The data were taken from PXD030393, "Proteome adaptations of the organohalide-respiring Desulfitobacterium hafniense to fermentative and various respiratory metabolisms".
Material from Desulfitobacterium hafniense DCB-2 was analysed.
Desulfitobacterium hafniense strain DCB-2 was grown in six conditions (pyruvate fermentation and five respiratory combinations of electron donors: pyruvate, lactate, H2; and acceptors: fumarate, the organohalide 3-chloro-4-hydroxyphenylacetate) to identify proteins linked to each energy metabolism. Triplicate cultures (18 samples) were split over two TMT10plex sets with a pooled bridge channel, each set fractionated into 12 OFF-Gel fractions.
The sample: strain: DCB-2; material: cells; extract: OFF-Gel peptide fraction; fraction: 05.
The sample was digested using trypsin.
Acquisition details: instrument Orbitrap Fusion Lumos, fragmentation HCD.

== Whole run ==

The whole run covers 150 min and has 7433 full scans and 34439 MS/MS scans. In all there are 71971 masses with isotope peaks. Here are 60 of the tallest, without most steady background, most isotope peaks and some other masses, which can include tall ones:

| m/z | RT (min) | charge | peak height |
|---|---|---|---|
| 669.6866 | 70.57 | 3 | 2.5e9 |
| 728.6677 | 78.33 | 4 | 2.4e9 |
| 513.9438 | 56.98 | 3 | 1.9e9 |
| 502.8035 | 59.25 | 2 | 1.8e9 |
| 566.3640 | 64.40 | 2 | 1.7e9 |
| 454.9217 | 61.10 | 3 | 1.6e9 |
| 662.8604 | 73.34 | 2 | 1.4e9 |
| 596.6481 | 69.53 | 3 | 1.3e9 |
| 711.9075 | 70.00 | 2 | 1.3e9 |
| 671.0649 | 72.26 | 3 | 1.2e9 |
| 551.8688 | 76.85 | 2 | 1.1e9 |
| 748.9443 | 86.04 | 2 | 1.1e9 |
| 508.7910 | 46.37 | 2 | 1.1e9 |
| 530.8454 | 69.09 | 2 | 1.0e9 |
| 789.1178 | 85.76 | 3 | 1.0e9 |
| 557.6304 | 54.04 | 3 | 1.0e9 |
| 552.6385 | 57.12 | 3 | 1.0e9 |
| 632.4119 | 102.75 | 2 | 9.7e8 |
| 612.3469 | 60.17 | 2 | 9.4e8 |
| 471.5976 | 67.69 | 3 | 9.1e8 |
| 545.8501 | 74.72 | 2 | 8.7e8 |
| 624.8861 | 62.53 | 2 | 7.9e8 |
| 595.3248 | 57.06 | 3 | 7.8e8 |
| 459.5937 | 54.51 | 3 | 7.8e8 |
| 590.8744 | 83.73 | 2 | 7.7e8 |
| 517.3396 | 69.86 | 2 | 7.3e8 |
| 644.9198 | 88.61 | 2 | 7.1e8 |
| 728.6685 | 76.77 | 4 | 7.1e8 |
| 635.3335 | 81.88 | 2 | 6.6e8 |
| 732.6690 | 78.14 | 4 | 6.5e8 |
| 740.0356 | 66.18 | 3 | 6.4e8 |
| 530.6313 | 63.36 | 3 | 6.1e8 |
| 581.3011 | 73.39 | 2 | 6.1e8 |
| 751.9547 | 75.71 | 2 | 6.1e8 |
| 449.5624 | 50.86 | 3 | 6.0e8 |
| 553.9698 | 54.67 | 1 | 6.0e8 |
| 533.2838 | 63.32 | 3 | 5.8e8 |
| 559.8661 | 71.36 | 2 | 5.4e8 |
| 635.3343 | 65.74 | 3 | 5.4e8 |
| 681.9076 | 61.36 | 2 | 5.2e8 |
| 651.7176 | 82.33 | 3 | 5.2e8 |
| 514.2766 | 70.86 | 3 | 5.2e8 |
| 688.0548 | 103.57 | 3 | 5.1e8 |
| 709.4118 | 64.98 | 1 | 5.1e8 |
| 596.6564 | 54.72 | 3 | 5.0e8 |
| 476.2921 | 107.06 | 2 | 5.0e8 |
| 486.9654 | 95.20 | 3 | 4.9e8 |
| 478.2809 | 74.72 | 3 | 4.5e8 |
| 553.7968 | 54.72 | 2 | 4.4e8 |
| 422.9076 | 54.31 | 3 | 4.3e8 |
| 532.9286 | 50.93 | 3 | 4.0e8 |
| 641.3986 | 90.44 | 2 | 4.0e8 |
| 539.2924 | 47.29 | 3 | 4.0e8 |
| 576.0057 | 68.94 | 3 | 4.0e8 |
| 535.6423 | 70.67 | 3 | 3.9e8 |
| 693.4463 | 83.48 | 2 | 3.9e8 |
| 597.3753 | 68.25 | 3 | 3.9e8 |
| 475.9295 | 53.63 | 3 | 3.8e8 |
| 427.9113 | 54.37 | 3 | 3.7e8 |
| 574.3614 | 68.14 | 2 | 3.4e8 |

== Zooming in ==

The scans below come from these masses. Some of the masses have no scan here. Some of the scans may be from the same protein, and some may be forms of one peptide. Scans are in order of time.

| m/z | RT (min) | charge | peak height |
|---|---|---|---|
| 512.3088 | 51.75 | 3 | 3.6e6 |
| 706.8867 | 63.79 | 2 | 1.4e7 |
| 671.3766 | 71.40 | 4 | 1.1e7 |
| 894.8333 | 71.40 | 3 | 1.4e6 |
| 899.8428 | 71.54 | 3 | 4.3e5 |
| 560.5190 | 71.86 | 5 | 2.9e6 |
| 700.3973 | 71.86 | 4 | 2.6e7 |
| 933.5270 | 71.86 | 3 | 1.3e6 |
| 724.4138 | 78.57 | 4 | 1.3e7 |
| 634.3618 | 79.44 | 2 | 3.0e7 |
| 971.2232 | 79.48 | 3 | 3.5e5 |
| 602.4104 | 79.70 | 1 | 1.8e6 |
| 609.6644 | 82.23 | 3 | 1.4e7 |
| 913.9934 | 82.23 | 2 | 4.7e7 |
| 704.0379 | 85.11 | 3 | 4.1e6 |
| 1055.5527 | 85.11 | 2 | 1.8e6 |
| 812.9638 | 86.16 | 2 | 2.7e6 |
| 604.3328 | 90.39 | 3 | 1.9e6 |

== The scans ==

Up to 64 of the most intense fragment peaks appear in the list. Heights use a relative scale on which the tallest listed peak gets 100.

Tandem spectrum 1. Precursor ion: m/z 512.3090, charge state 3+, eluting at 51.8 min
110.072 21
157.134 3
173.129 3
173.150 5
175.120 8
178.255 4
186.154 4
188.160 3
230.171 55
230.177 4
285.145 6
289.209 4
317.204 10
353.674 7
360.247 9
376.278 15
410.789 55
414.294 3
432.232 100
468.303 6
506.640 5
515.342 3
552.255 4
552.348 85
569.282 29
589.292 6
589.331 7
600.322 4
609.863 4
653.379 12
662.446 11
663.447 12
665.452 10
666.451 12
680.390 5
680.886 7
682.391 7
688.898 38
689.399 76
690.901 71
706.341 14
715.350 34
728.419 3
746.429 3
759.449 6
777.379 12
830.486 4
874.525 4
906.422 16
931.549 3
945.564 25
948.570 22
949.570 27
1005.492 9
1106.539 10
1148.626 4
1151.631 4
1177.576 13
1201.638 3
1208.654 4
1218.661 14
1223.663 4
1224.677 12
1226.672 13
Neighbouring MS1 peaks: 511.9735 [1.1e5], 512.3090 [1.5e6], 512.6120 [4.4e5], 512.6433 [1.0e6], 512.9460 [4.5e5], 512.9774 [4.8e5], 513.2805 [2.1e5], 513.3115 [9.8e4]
Annotated peaks:
376.28 y1 +K[TMT6plex]
410.79 y3^2 +SK[TMT6plex]
468.30 y4^2 +D
552.35 y6^2 +PA
609.86 y7^2 +D
317.20 b1 +[TMT6plex]-S
432.23 b2 +D
600.32 b4 +PA
715.35 b5 +D
289.21 a1
728.42 int. PADSK[TMT6plex]
230.17 tag ion
First choice: [TMT6plex]-SDPADSK[TMT6plex]K[TMT6plex]
Probability correct: 95%

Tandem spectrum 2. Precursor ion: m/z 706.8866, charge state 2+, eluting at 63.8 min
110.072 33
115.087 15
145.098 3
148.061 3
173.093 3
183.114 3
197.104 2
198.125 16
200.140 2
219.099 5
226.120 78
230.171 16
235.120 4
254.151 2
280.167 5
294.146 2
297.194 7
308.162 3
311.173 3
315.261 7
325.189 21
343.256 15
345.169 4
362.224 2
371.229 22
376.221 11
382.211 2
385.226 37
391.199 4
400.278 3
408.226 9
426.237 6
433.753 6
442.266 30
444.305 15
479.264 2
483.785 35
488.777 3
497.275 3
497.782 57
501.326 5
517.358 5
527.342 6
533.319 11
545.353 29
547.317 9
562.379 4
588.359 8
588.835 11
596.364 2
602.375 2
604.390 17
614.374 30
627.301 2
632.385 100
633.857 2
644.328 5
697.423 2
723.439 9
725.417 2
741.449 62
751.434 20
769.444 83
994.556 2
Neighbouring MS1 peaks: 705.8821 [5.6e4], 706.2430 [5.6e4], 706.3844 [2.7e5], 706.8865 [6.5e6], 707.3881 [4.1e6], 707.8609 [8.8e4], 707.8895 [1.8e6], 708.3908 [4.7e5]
Annotated peaks:
148.06 y1 +E
219.10 y2 +A
644.33 y6
391.20 y7^2 +H
343.26 b1 +[TMT6plex]-L
444.31 b2 +T
545.35 b3 +T
632.39 b4 +S
769.44 b5 +H
385.23 b5^2
433.75 b6^2 +P
994.56 b7 +Q
497.78 b7^2
547.32 b8^2 +V
627.30 y6-NH3
527.34 b3-H2O
614.37 b4-H2O
751.43 b5-H2O
376.22 b5-H2O^2
488.78 b7-H2O^2
588.84 b9-H2O^2
315.26 a1
517.36 a3
604.39 a4
741.45 a5
145.10 int. TA-CO
173.09 int. TA
198.13 int. PQ-CO
226.12 int. PQ
235.12 int. HP
325.19 int. PQV
426.24 int. PQVT
497.28 int. PQVTA
110.07 imm H
230.17 tag ion
First choice: [TMT6plex]-LTTSHPQVTAE
Probability correct: 99%

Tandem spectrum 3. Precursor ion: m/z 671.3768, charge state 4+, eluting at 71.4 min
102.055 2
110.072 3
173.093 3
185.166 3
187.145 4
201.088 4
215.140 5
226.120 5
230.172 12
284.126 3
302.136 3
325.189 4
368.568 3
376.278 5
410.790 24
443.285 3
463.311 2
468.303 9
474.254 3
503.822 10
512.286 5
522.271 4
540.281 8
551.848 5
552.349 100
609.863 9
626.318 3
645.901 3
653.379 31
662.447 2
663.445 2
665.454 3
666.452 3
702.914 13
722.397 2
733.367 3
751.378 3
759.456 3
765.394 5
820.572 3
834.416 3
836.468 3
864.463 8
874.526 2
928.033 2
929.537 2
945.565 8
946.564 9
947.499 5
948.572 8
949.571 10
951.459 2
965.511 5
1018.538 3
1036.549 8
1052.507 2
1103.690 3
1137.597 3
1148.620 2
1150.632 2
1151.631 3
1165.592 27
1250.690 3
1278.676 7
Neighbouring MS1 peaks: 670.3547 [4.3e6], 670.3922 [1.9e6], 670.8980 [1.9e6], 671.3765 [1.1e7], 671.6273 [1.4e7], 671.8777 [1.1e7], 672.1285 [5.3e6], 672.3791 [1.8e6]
Relative to scan 1, this peptide measures about 1147.57 Da heavier. Shared peaks include that scan's y1, y3^2, y4^2, y6^2 and y7^2.
Annotated peaks:
376.28 y1 +K[TMT6plex]
820.57 y3 +SK[TMT6plex]
410.79 y3^2
468.30 y4^2 +D
503.82 y5^2 +A
1103.69 y6 +P
552.35 y6^2
368.57 y6^3
609.86 y7^2 +D
653.38 y8^2 +S
702.91 y9^2 +V
759.46 y10^2 +L
215.14 b2 +LT
540.28 b5 +TSH
765.39 b7 +PQ
864.46 b8 +V
965.51 b9 +T
1036.55 b10 +A
1165.59 b11 +E
1278.68 b12 +L
522.27 b5-H2O
947.50 b9-H2O
474.25 b9-H2O^2
1018.54 b10-H2O
187.15 a2
512.29 a5
836.47 a8
1137.60 a11
1250.69 a12
173.09 int. TA
201.09 int. AE
226.12 int. PQ
284.13 int. DPA
302.14 int. TAE
325.19 int. PQV
626.32 int. PQVTAE
102.06 imm E
110.07 imm H
230.17 tag ion
First choice: LTTSHPQVTAELVSDPADSK[TMT6plex]K[TMT6plex]
Probability correct: 99%

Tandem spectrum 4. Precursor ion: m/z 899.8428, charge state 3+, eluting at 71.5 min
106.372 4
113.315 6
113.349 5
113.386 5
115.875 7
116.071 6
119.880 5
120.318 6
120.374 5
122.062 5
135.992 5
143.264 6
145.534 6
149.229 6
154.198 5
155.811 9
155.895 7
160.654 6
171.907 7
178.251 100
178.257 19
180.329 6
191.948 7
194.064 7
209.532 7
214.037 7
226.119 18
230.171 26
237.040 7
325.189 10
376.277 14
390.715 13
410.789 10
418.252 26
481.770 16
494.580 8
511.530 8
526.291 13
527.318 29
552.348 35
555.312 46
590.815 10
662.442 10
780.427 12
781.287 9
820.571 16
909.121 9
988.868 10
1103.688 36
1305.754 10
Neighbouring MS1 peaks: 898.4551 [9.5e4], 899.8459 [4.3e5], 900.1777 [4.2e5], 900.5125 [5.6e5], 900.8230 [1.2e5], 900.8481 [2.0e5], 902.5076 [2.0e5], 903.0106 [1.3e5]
Relative to scan 3, the neutral mass is about 15.03 Da heavier. Shared peaks include that scan's y1, y3, y3^2, y6 and y6^2. Moved by the same mass: that scan's b5 to 555.31 (b3 here), b7 to 780.43 (b5 here).
Annotated peaks:
376.28 y1 +K[TMT6plex]
820.57 y3 +SK[TMT6plex]
410.79 y3^2
1103.69 y6 +PAD
552.35 y6^2
1305.75 y8 +SD
418.25 b2 +[TMT6plex]-TS
555.31 b3 +H
780.43 b5 +PQ
390.72 b5^2
526.29 b8^2 +VTA
590.82 b9^2 +E
481.77 b7-H2O^2
527.32 a3
226.12 int. PQ
325.19 int. PQV
230.17 tag ion
First choice: [TMT6plex]-TSHPQVTAELVSDPADSK[TMT6plex]K[TMT6plex]
Probability correct: 99%

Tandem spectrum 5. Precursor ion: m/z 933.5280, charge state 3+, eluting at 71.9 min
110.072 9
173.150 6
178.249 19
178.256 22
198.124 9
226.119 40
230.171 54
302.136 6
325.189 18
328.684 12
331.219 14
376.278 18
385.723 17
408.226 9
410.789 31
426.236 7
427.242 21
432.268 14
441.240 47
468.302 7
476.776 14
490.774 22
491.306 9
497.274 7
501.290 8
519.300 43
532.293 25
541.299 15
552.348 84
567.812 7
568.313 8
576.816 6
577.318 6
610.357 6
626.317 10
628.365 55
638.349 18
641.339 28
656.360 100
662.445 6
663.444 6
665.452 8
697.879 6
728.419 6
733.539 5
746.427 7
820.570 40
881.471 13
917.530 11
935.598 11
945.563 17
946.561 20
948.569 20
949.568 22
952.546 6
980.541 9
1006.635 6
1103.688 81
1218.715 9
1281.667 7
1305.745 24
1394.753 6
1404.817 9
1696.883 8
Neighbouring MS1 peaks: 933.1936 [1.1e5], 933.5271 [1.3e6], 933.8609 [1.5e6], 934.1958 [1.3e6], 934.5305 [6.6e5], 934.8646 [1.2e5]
Compared with scan 4, this peptide measures about 101.06 Da heavier. Shared peaks include that scan's y1, y3, y3^2, y6, y6^2 and y8. Moved by the same mass, divided by the ion's charge: scan 4's b2 to 519.30 (b3 here), b3 to 656.36 (b4 here), b5 to 881.47 (b6 here), b5^2 to 441.24 (b6^2 here), b8^2 to 576.82 (b9^2 here).
Annotated peaks:
376.28 y1 +K[TMT6plex]
733.54 y2 +K[TMT6plex]
820.57 y3 +S
410.79 y3^2
935.60 y4 +D
468.30 y4^2
1006.64 y5 +A
1103.69 y6 +P
552.35 y6^2
1218.72 y7 +D
1305.75 y8 +S
1404.82 y9 +V
331.22 b1 +[TMT6plex]-T
432.27 b2 +T
519.30 b3 +S
656.36 b4 +H
328.68 b4^2
881.47 b6 +PQ
441.24 b6^2
980.54 b7 +V
490.77 b7^2
541.30 b8^2 +T
576.82 b9^2 +A
1281.67 b10 +E
641.34 b10^2
1394.75 b11 +L
697.88 b11^2
501.29 b3-H2O
638.35 b4-H2O
532.29 b8-H2O^2
567.81 b9-H2O^2
491.31 a3
628.37 a4
952.55 a7
198.12 int. PQ-CO
226.12 int. PQ
302.14 int. TAE
325.19 int. PQV
426.24 int. PQVT
497.27 int. PQVTA
626.32 int. PQVTAE
728.42 int. PADSK[TMT6plex]
110.07 imm H
230.17 tag ion
568.31 b9-H2O^2 iso1
577.32 b9^2 iso1
First choice: [TMT6plex]-TTSHPQVTAELVSDPADSK[TMT6plex]K[TMT6plex]
Probability correct: 99%

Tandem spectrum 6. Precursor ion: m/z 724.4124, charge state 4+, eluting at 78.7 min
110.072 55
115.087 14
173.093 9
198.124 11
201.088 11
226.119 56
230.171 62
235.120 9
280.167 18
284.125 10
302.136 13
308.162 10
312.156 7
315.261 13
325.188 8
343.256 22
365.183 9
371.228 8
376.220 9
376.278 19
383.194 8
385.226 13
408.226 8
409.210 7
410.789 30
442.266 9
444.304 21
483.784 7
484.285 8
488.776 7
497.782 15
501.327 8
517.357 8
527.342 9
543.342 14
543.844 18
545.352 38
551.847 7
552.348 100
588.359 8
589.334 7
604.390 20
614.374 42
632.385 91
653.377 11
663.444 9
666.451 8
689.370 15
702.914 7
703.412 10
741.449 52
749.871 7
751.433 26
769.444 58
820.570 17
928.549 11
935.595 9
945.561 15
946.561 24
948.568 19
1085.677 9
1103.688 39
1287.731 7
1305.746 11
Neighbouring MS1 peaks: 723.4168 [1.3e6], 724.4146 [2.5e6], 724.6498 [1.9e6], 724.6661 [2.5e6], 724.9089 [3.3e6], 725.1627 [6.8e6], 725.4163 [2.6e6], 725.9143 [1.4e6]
Annotated peaks:
376.28 y1 +K[TMT6plex]
820.57 y3 +SK[TMT6plex]
410.79 y3^2
935.60 y4 +D
1103.69 y6 +PA
552.35 y6^2
1305.75 y8 +SD
653.38 y8^2
702.91 y9^2 +V
343.26 b1 +[TMT6plex]-L
444.30 b2 +T
545.35 b3 +T
632.39 b4 +S
769.44 b5 +H
385.23 b5^2
689.37 b11^2
1085.68 y6-H2O
543.34 y6-H2O^2
1287.73 y8-H2O
527.34 b3-H2O
614.37 b4-H2O
751.43 b5-H2O
376.22 b5-H2O^2
315.26 a1
517.36 a3
604.39 a4
741.45 a5
173.09 int. TA
201.09 int. AE
235.12 int. HP
284.13 int. DPA
302.14 int. TAE
308.16 int. PQ[Ammonia-loss]V
312.16 int. Q[Ammonia-loss]VT
383.19 int. Q[Ammonia-loss]VTA
409.21 int. PQ[Ammonia-loss]VT
110.07 imm H
230.17 tag ion
543.84 y6-H2O^2 iso1
703.41 y9^2 iso1
First choice: [TMT6plex]-LTTSHPQ[Ammonia-loss]VTAELVSDPADSK[TMT6plex]K[TMT6plex]
Probability correct: 35%

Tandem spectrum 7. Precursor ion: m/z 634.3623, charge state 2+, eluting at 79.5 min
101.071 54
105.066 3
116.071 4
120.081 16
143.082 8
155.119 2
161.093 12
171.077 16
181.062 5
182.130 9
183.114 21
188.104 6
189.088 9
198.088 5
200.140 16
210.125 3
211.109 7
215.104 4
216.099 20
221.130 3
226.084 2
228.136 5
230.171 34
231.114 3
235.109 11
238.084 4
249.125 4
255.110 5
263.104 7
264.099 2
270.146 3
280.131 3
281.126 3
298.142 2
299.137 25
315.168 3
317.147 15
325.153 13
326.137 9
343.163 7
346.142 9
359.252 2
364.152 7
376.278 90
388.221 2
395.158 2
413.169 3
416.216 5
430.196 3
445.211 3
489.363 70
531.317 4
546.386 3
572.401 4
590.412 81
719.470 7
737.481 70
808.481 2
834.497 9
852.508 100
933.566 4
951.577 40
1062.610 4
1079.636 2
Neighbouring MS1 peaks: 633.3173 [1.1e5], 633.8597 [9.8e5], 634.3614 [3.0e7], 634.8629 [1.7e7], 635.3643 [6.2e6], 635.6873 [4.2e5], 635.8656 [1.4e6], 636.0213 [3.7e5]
Annotated peaks:
376.28 y1 +K[TMT6plex]
489.36 y2 +L
590.41 y3 +T
737.48 y4 +F
852.51 y5 +D
951.58 y6 +V
1079.64 y7 +Q
189.09 b2 +TS
317.15 b3 +Q
416.22 b4 +V
359.25 y1-NH3
572.40 y3-H2O
719.47 y4-H2O
834.50 y5-H2O
933.57 y6-H2O
1062.61 y7-NH3
531.32 y7-H2O^2
171.08 b2-H2O
299.14 b3-H2O
161.09 a2
388.22 a4
188.10 int. SQ-CO
198.09 int. SQ-H2O
200.14 int. QV-CO
215.10 int. VD
216.10 int. SQ
221.13 int. FT-CO
228.14 int. QV
231.11 int. FT-H2O
235.11 int. DF-CO
249.13 int. FT
263.10 int. DF
315.17 int. SQV
343.16 int. QVD
346.14 int. DFT-H2O
364.15 int. DFT
430.20 int. SQVD
101.07 imm Q
120.08 imm F
230.17 tag ion
First choice: TSQVDFTLK[TMT6plex]
Probability correct: 99%

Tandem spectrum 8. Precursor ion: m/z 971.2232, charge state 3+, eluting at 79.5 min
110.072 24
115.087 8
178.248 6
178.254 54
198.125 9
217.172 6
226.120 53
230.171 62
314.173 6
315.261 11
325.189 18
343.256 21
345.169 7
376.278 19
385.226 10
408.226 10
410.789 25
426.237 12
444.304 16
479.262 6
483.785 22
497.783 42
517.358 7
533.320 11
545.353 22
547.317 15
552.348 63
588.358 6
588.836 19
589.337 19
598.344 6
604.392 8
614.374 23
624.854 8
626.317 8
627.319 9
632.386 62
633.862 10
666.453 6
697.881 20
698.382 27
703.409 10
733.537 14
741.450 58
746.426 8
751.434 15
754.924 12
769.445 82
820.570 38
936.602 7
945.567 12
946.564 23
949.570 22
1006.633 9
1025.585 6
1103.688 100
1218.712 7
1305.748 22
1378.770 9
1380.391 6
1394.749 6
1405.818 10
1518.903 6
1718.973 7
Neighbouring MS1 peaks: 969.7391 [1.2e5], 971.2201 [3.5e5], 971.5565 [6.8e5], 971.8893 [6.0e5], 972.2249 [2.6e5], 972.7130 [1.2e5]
Against scan 3, the neutral mass is about 229.17 Da heavier. Recurring here: scan 3's y1, y3, y3^2, y6 and y6^2. Shifted by that mass: scan 3's b2 to 444.30, b5 to 769.45, b11 to 1394.75.
Annotated peaks:
376.28 y1 +K[TMT6plex]
733.54 y2 +K[TMT6plex]
820.57 y3 +S
410.79 y3^2
1006.63 y5 +AD
1103.69 y6 +P
552.35 y6^2
1218.71 y7 +D
1305.75 y8 +S
343.26 b1 +[TMT6plex]-L
444.30 b2 +T
545.35 b3 +T
632.39 b4 +S
769.45 b5 +H
385.23 b5^2
497.78 b7^2 +PQ
547.32 b8^2 +V
1394.75 b11 +TAE
697.88 b11^2
614.37 b4-H2O
751.43 b5-H2O
588.84 b9-H2O^2
315.26 a1
517.36 a3
604.39 a4
741.45 a5
198.13 int. PQ-CO
226.12 int. PQ
314.17 int. AEL
325.19 int. PQV
426.24 int. PQVT
626.32 int. PQVTAE
110.07 imm H
230.17 tag ion
589.34 b9-H2O^2 iso1
698.38 b11^2 iso1
First choice: [TMT6plex]-LTTSHPQVTAELVSDPADSK[TMT6plex]K[TMT6plex]
Probability correct: 99%

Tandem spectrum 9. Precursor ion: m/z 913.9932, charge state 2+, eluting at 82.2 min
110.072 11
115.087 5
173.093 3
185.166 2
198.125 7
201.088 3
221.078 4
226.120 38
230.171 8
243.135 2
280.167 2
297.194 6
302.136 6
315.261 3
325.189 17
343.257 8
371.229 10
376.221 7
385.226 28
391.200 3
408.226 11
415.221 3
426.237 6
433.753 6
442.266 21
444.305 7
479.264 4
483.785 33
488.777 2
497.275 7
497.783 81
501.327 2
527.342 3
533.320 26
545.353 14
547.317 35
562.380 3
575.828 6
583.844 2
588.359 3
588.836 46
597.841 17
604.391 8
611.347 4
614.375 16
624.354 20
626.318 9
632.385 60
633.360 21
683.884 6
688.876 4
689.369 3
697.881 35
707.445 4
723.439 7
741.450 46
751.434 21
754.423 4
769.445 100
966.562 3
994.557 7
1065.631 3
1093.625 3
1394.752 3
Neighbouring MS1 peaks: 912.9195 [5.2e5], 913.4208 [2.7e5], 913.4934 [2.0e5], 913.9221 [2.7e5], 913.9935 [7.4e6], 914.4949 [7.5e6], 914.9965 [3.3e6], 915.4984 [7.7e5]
Against scan 2, this peptide measures about 414.21 Da heavier. Shared peaks include that scan's b1, b2, b3, b4, b5, b7, b7^2 and b8^2.
Annotated peaks:
221.08 y2 +SD
343.26 b1 +[TMT6plex]-L
444.31 b2 +T
545.35 b3 +T
632.39 b4 +S
769.45 b5 +H
994.56 b7 +PQ
497.78 b7^2
1093.63 b8 +V
547.32 b8^2
597.84 b9^2 +T
633.36 b10^2 +A
1394.75 b11 +E
697.88 b11^2
754.42 b12^2 +L
302.14 y3-H2O
415.22 y4-H2O
527.34 b3-H2O
614.38 b4-H2O
751.43 b5-H2O
488.78 b7-H2O^2
588.84 b9-H2O^2
624.35 b10-H2O^2
688.88 b11-H2O^2
689.37 b11-NH3^2
315.26 a1
604.39 a4
741.45 a5
966.56 a7
1065.63 a8
173.09 int. TA
198.13 int. PQ-CO
201.09 int. AE
226.12 int. PQ
243.14 int. EL
325.19 int. PQV
426.24 int. PQVT
497.28 int. PQVTA
626.32 int. PQVTAE
110.07 imm H
230.17 tag ion
First choice: [TMT6plex]-LTTSHPQVTAELVSD
Probability correct: 99%

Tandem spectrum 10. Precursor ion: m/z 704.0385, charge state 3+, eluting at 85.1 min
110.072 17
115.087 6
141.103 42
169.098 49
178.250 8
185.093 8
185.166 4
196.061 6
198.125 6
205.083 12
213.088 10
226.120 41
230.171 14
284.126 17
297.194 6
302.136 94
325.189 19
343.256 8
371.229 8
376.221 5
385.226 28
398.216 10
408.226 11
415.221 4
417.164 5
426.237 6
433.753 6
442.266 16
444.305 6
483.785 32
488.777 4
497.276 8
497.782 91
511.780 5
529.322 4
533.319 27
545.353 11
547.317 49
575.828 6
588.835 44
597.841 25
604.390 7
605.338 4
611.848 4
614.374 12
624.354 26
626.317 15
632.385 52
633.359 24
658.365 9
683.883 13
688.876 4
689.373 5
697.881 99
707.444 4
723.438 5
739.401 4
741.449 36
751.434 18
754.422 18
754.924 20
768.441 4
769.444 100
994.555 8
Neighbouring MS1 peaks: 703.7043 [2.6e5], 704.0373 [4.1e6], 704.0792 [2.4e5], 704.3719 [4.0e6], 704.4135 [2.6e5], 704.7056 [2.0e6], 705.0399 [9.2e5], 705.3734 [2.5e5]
Compared with scan 9, the neutral mass is about 283.12 Da heavier. The peaks in common include scan 9's b5, b7, b7^2, b8^2, b9^2, b10^2, b11^2 and b12^2.
Annotated peaks:
205.08 y2 +AD
302.14 y3 +P
417.16 y4 +D
343.26 b1 +[TMT6plex]-L
444.31 b2 +T
545.35 b3 +T
632.39 b4 +S
769.44 b5 +H
385.23 b5^2
433.75 b6^2 +P
994.56 b7 +Q
497.78 b7^2
547.32 b8^2 +V
597.84 b9^2 +T
633.36 b10^2 +A
697.88 b11^2 +E
754.42 b12^2 +L
284.13 y3-H2O
614.37 b4-H2O
751.43 b5-H2O
376.22 b5-H2O^2
488.78 b7-H2O^2
588.84 b9-H2O^2
624.35 b10-H2O^2
688.88 b11-H2O^2
689.37 b11-NH3^2
604.39 a4
741.45 a5
141.10 int. PA-CO
169.10 int. PA
185.09 int. DP-CO
198.13 int. PQ-CO
213.09 int. DP
226.12 int. PQ
325.19 int. PQV
415.22 int. TAEL
426.24 int. PQVT
497.28 int. PQVTA
626.32 int. PQVTAE
110.07 imm H
230.17 tag ion
754.92 b12^2 iso1
First choice: [TMT6plex]-LTTSHPQVTAELVSDPAD
Probability correct: 99%

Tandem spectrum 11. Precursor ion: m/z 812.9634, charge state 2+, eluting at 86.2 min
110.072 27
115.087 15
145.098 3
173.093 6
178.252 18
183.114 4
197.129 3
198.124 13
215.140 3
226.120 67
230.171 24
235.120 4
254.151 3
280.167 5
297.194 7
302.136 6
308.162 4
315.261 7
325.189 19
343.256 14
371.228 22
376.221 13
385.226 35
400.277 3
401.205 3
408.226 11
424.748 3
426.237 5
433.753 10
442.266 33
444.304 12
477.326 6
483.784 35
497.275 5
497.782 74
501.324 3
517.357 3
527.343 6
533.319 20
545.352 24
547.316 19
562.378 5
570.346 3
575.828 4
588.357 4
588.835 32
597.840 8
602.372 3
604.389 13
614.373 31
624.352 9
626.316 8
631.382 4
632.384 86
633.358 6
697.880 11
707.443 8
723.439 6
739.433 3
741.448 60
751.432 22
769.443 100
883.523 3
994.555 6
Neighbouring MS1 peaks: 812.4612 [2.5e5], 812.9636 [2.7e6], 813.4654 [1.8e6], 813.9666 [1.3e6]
Compared with scan 9, the neutral mass is about 202.06 Da lighter. Shared peaks include scan 9's b4, b5, b7, b7^2, b8^2, b9^2, b10^2 and b11^2.
Annotated peaks:
497.28 y9^2
343.26 b1 +[TMT6plex]-L
444.30 b2 +T
545.35 b3 +T
632.38 b4 +S
769.44 b5 +H
433.75 b6^2 +P
994.56 b7 +Q
497.78 b7^2
547.32 b8^2 +V
597.84 b9^2 +T
633.36 b10^2 +A
697.88 b11^2 +E
527.34 b3-H2O
614.37 b4-H2O
751.43 b5-H2O
424.75 b6-H2O^2
588.84 b9-H2O^2
624.35 b10-H2O^2
315.26 a1
517.36 a3
604.39 a4
741.45 a5
145.10 int. TA-CO
173.09 int. TA
198.12 int. PQ-CO
226.12 int. PQ
235.12 int. HP
302.14 int. TAE
325.19 int. PQV
401.21 int. VTAE
426.24 int. PQVT
626.32 int. PQVTAE
110.07 imm H
230.17 tag ion
First choice: [TMT6plex]-LTTSHPQVTAELV
Probability correct: 99%

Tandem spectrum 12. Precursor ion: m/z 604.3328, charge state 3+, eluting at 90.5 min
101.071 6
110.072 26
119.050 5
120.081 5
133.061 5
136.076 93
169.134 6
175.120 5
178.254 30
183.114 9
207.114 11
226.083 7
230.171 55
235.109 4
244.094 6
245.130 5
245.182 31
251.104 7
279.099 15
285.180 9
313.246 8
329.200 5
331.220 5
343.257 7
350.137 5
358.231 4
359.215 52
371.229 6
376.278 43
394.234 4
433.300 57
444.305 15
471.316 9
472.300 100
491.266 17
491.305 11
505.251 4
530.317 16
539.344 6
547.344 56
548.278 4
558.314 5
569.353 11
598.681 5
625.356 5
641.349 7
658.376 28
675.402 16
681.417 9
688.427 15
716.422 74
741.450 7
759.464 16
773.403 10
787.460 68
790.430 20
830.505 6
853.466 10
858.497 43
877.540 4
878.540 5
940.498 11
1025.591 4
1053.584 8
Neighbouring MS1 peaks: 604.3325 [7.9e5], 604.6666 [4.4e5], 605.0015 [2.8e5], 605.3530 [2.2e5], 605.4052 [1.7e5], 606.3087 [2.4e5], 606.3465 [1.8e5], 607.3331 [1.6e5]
Annotated peaks:
376.28 y1 +K[TMT6plex]
433.30 y2 +G
547.34 y3 +N
675.40 y4 +Q
790.43 y5 +D
359.22 b1 +[TMT6plex]-E
472.30 b2 +I
569.35 b3 +P
716.42 b4 +F
787.46 b5 +A
858.50 b6 +A
530.32 y3-NH3
658.38 y4-NH3
773.40 y5-NH3
331.22 a1
444.31 a2
688.43 a4
759.46 a5
830.51 a6
207.11 int. AY-CO
235.11 int. AY
244.09 int. DQ
245.13 int. PF
251.10 int. YD-CO
279.10 int. YD
350.14 int. AYD
101.07 imm Q
120.08 imm F
136.08 imm Y
230.17 tag ion
First choice: [TMT6plex]-EIPFAAYDQNGK[TMT6plex]
Probability correct: 99%

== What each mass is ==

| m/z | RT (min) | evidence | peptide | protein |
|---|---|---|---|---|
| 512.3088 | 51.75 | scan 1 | [TMT6plex]-SDPADSK[TMT6plex]K[TMT6plex] | Putative cell wall binding repeat 2-containing protein (B8FWI6) |
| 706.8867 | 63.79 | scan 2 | [TMT6plex]-LTTSHPQVTAE | Putative cell wall binding repeat 2-containing protein (B8FWI6) |
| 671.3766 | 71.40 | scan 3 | LTTSHPQVTAELVSDPADSK[TMT6plex]K[TMT6plex] | Putative cell wall binding repeat 2-containing protein (B8FWI6) |
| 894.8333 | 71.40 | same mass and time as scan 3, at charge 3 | LTTSHPQVTAELVSDPADSK[TMT6plex]K[TMT6plex] | Putative cell wall binding repeat 2-containing protein (B8FWI6) |
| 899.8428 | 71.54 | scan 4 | [TMT6plex]-TSHPQVTAELVSDPADSK[TMT6plex]K[TMT6plex] | Putative cell wall binding repeat 2-containing protein (B8FWI6) |
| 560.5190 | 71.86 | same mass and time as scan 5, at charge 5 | [TMT6plex]-TTSHPQVTAELVSDPADSK[TMT6plex]K[TMT6plex] | Putative cell wall binding repeat 2-containing protein (B8FWI6) |
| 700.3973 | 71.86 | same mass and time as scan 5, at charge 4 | [TMT6plex]-TTSHPQVTAELVSDPADSK[TMT6plex]K[TMT6plex] | Putative cell wall binding repeat 2-containing protein (B8FWI6) |
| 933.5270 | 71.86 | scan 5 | [TMT6plex]-TTSHPQVTAELVSDPADSK[TMT6plex]K[TMT6plex] | Putative cell wall binding repeat 2-containing protein (B8FWI6) |
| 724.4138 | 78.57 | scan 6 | [TMT6plex]-LTTSHPQ[Ammonia-loss]VTAELVSDPADSK[TMT6plex]K[TMT6plex] (only a guess) | Putative cell wall binding repeat 2-containing protein (B8FWI6), if the peptide is right |
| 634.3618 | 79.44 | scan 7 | TSQVDFTLK[TMT6plex] | Putative cell wall binding repeat 2-containing protein (B8FWI6) |
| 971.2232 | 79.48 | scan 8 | [TMT6plex]-LTTSHPQVTAELVSDPADSK[TMT6plex]K[TMT6plex] | Putative cell wall binding repeat 2-containing protein (B8FWI6) |
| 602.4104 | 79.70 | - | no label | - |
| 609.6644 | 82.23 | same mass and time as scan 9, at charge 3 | [TMT6plex]-LTTSHPQVTAELVSD | Putative cell wall binding repeat 2-containing protein (B8FWI6) |
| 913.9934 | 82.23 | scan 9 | [TMT6plex]-LTTSHPQVTAELVSD | Putative cell wall binding repeat 2-containing protein (B8FWI6) |
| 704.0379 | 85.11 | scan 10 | [TMT6plex]-LTTSHPQVTAELVSDPAD | Putative cell wall binding repeat 2-containing protein (B8FWI6) |
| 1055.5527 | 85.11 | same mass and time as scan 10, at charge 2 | [TMT6plex]-LTTSHPQVTAELVSDPAD | Putative cell wall binding repeat 2-containing protein (B8FWI6) |
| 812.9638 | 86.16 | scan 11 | [TMT6plex]-LTTSHPQVTAELV | Putative cell wall binding repeat 2-containing protein (B8FWI6) |
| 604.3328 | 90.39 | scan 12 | [TMT6plex]-EIPFAAYDQNGK[TMT6plex] | Putative cell wall binding repeat 2-containing protein (B8FWI6) |

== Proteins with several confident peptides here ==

- Scans 1, 2, 3, 4, 5, 7, 8, 9, 10, 11 and 12: 10 peptides of Putative cell wall binding repeat 2-containing protein (Dhaf_4483, B8FWI6). These scans cover residues 564-584, 613-621 and 645-656 of its 1135 residues. Scan 6 may belong here too.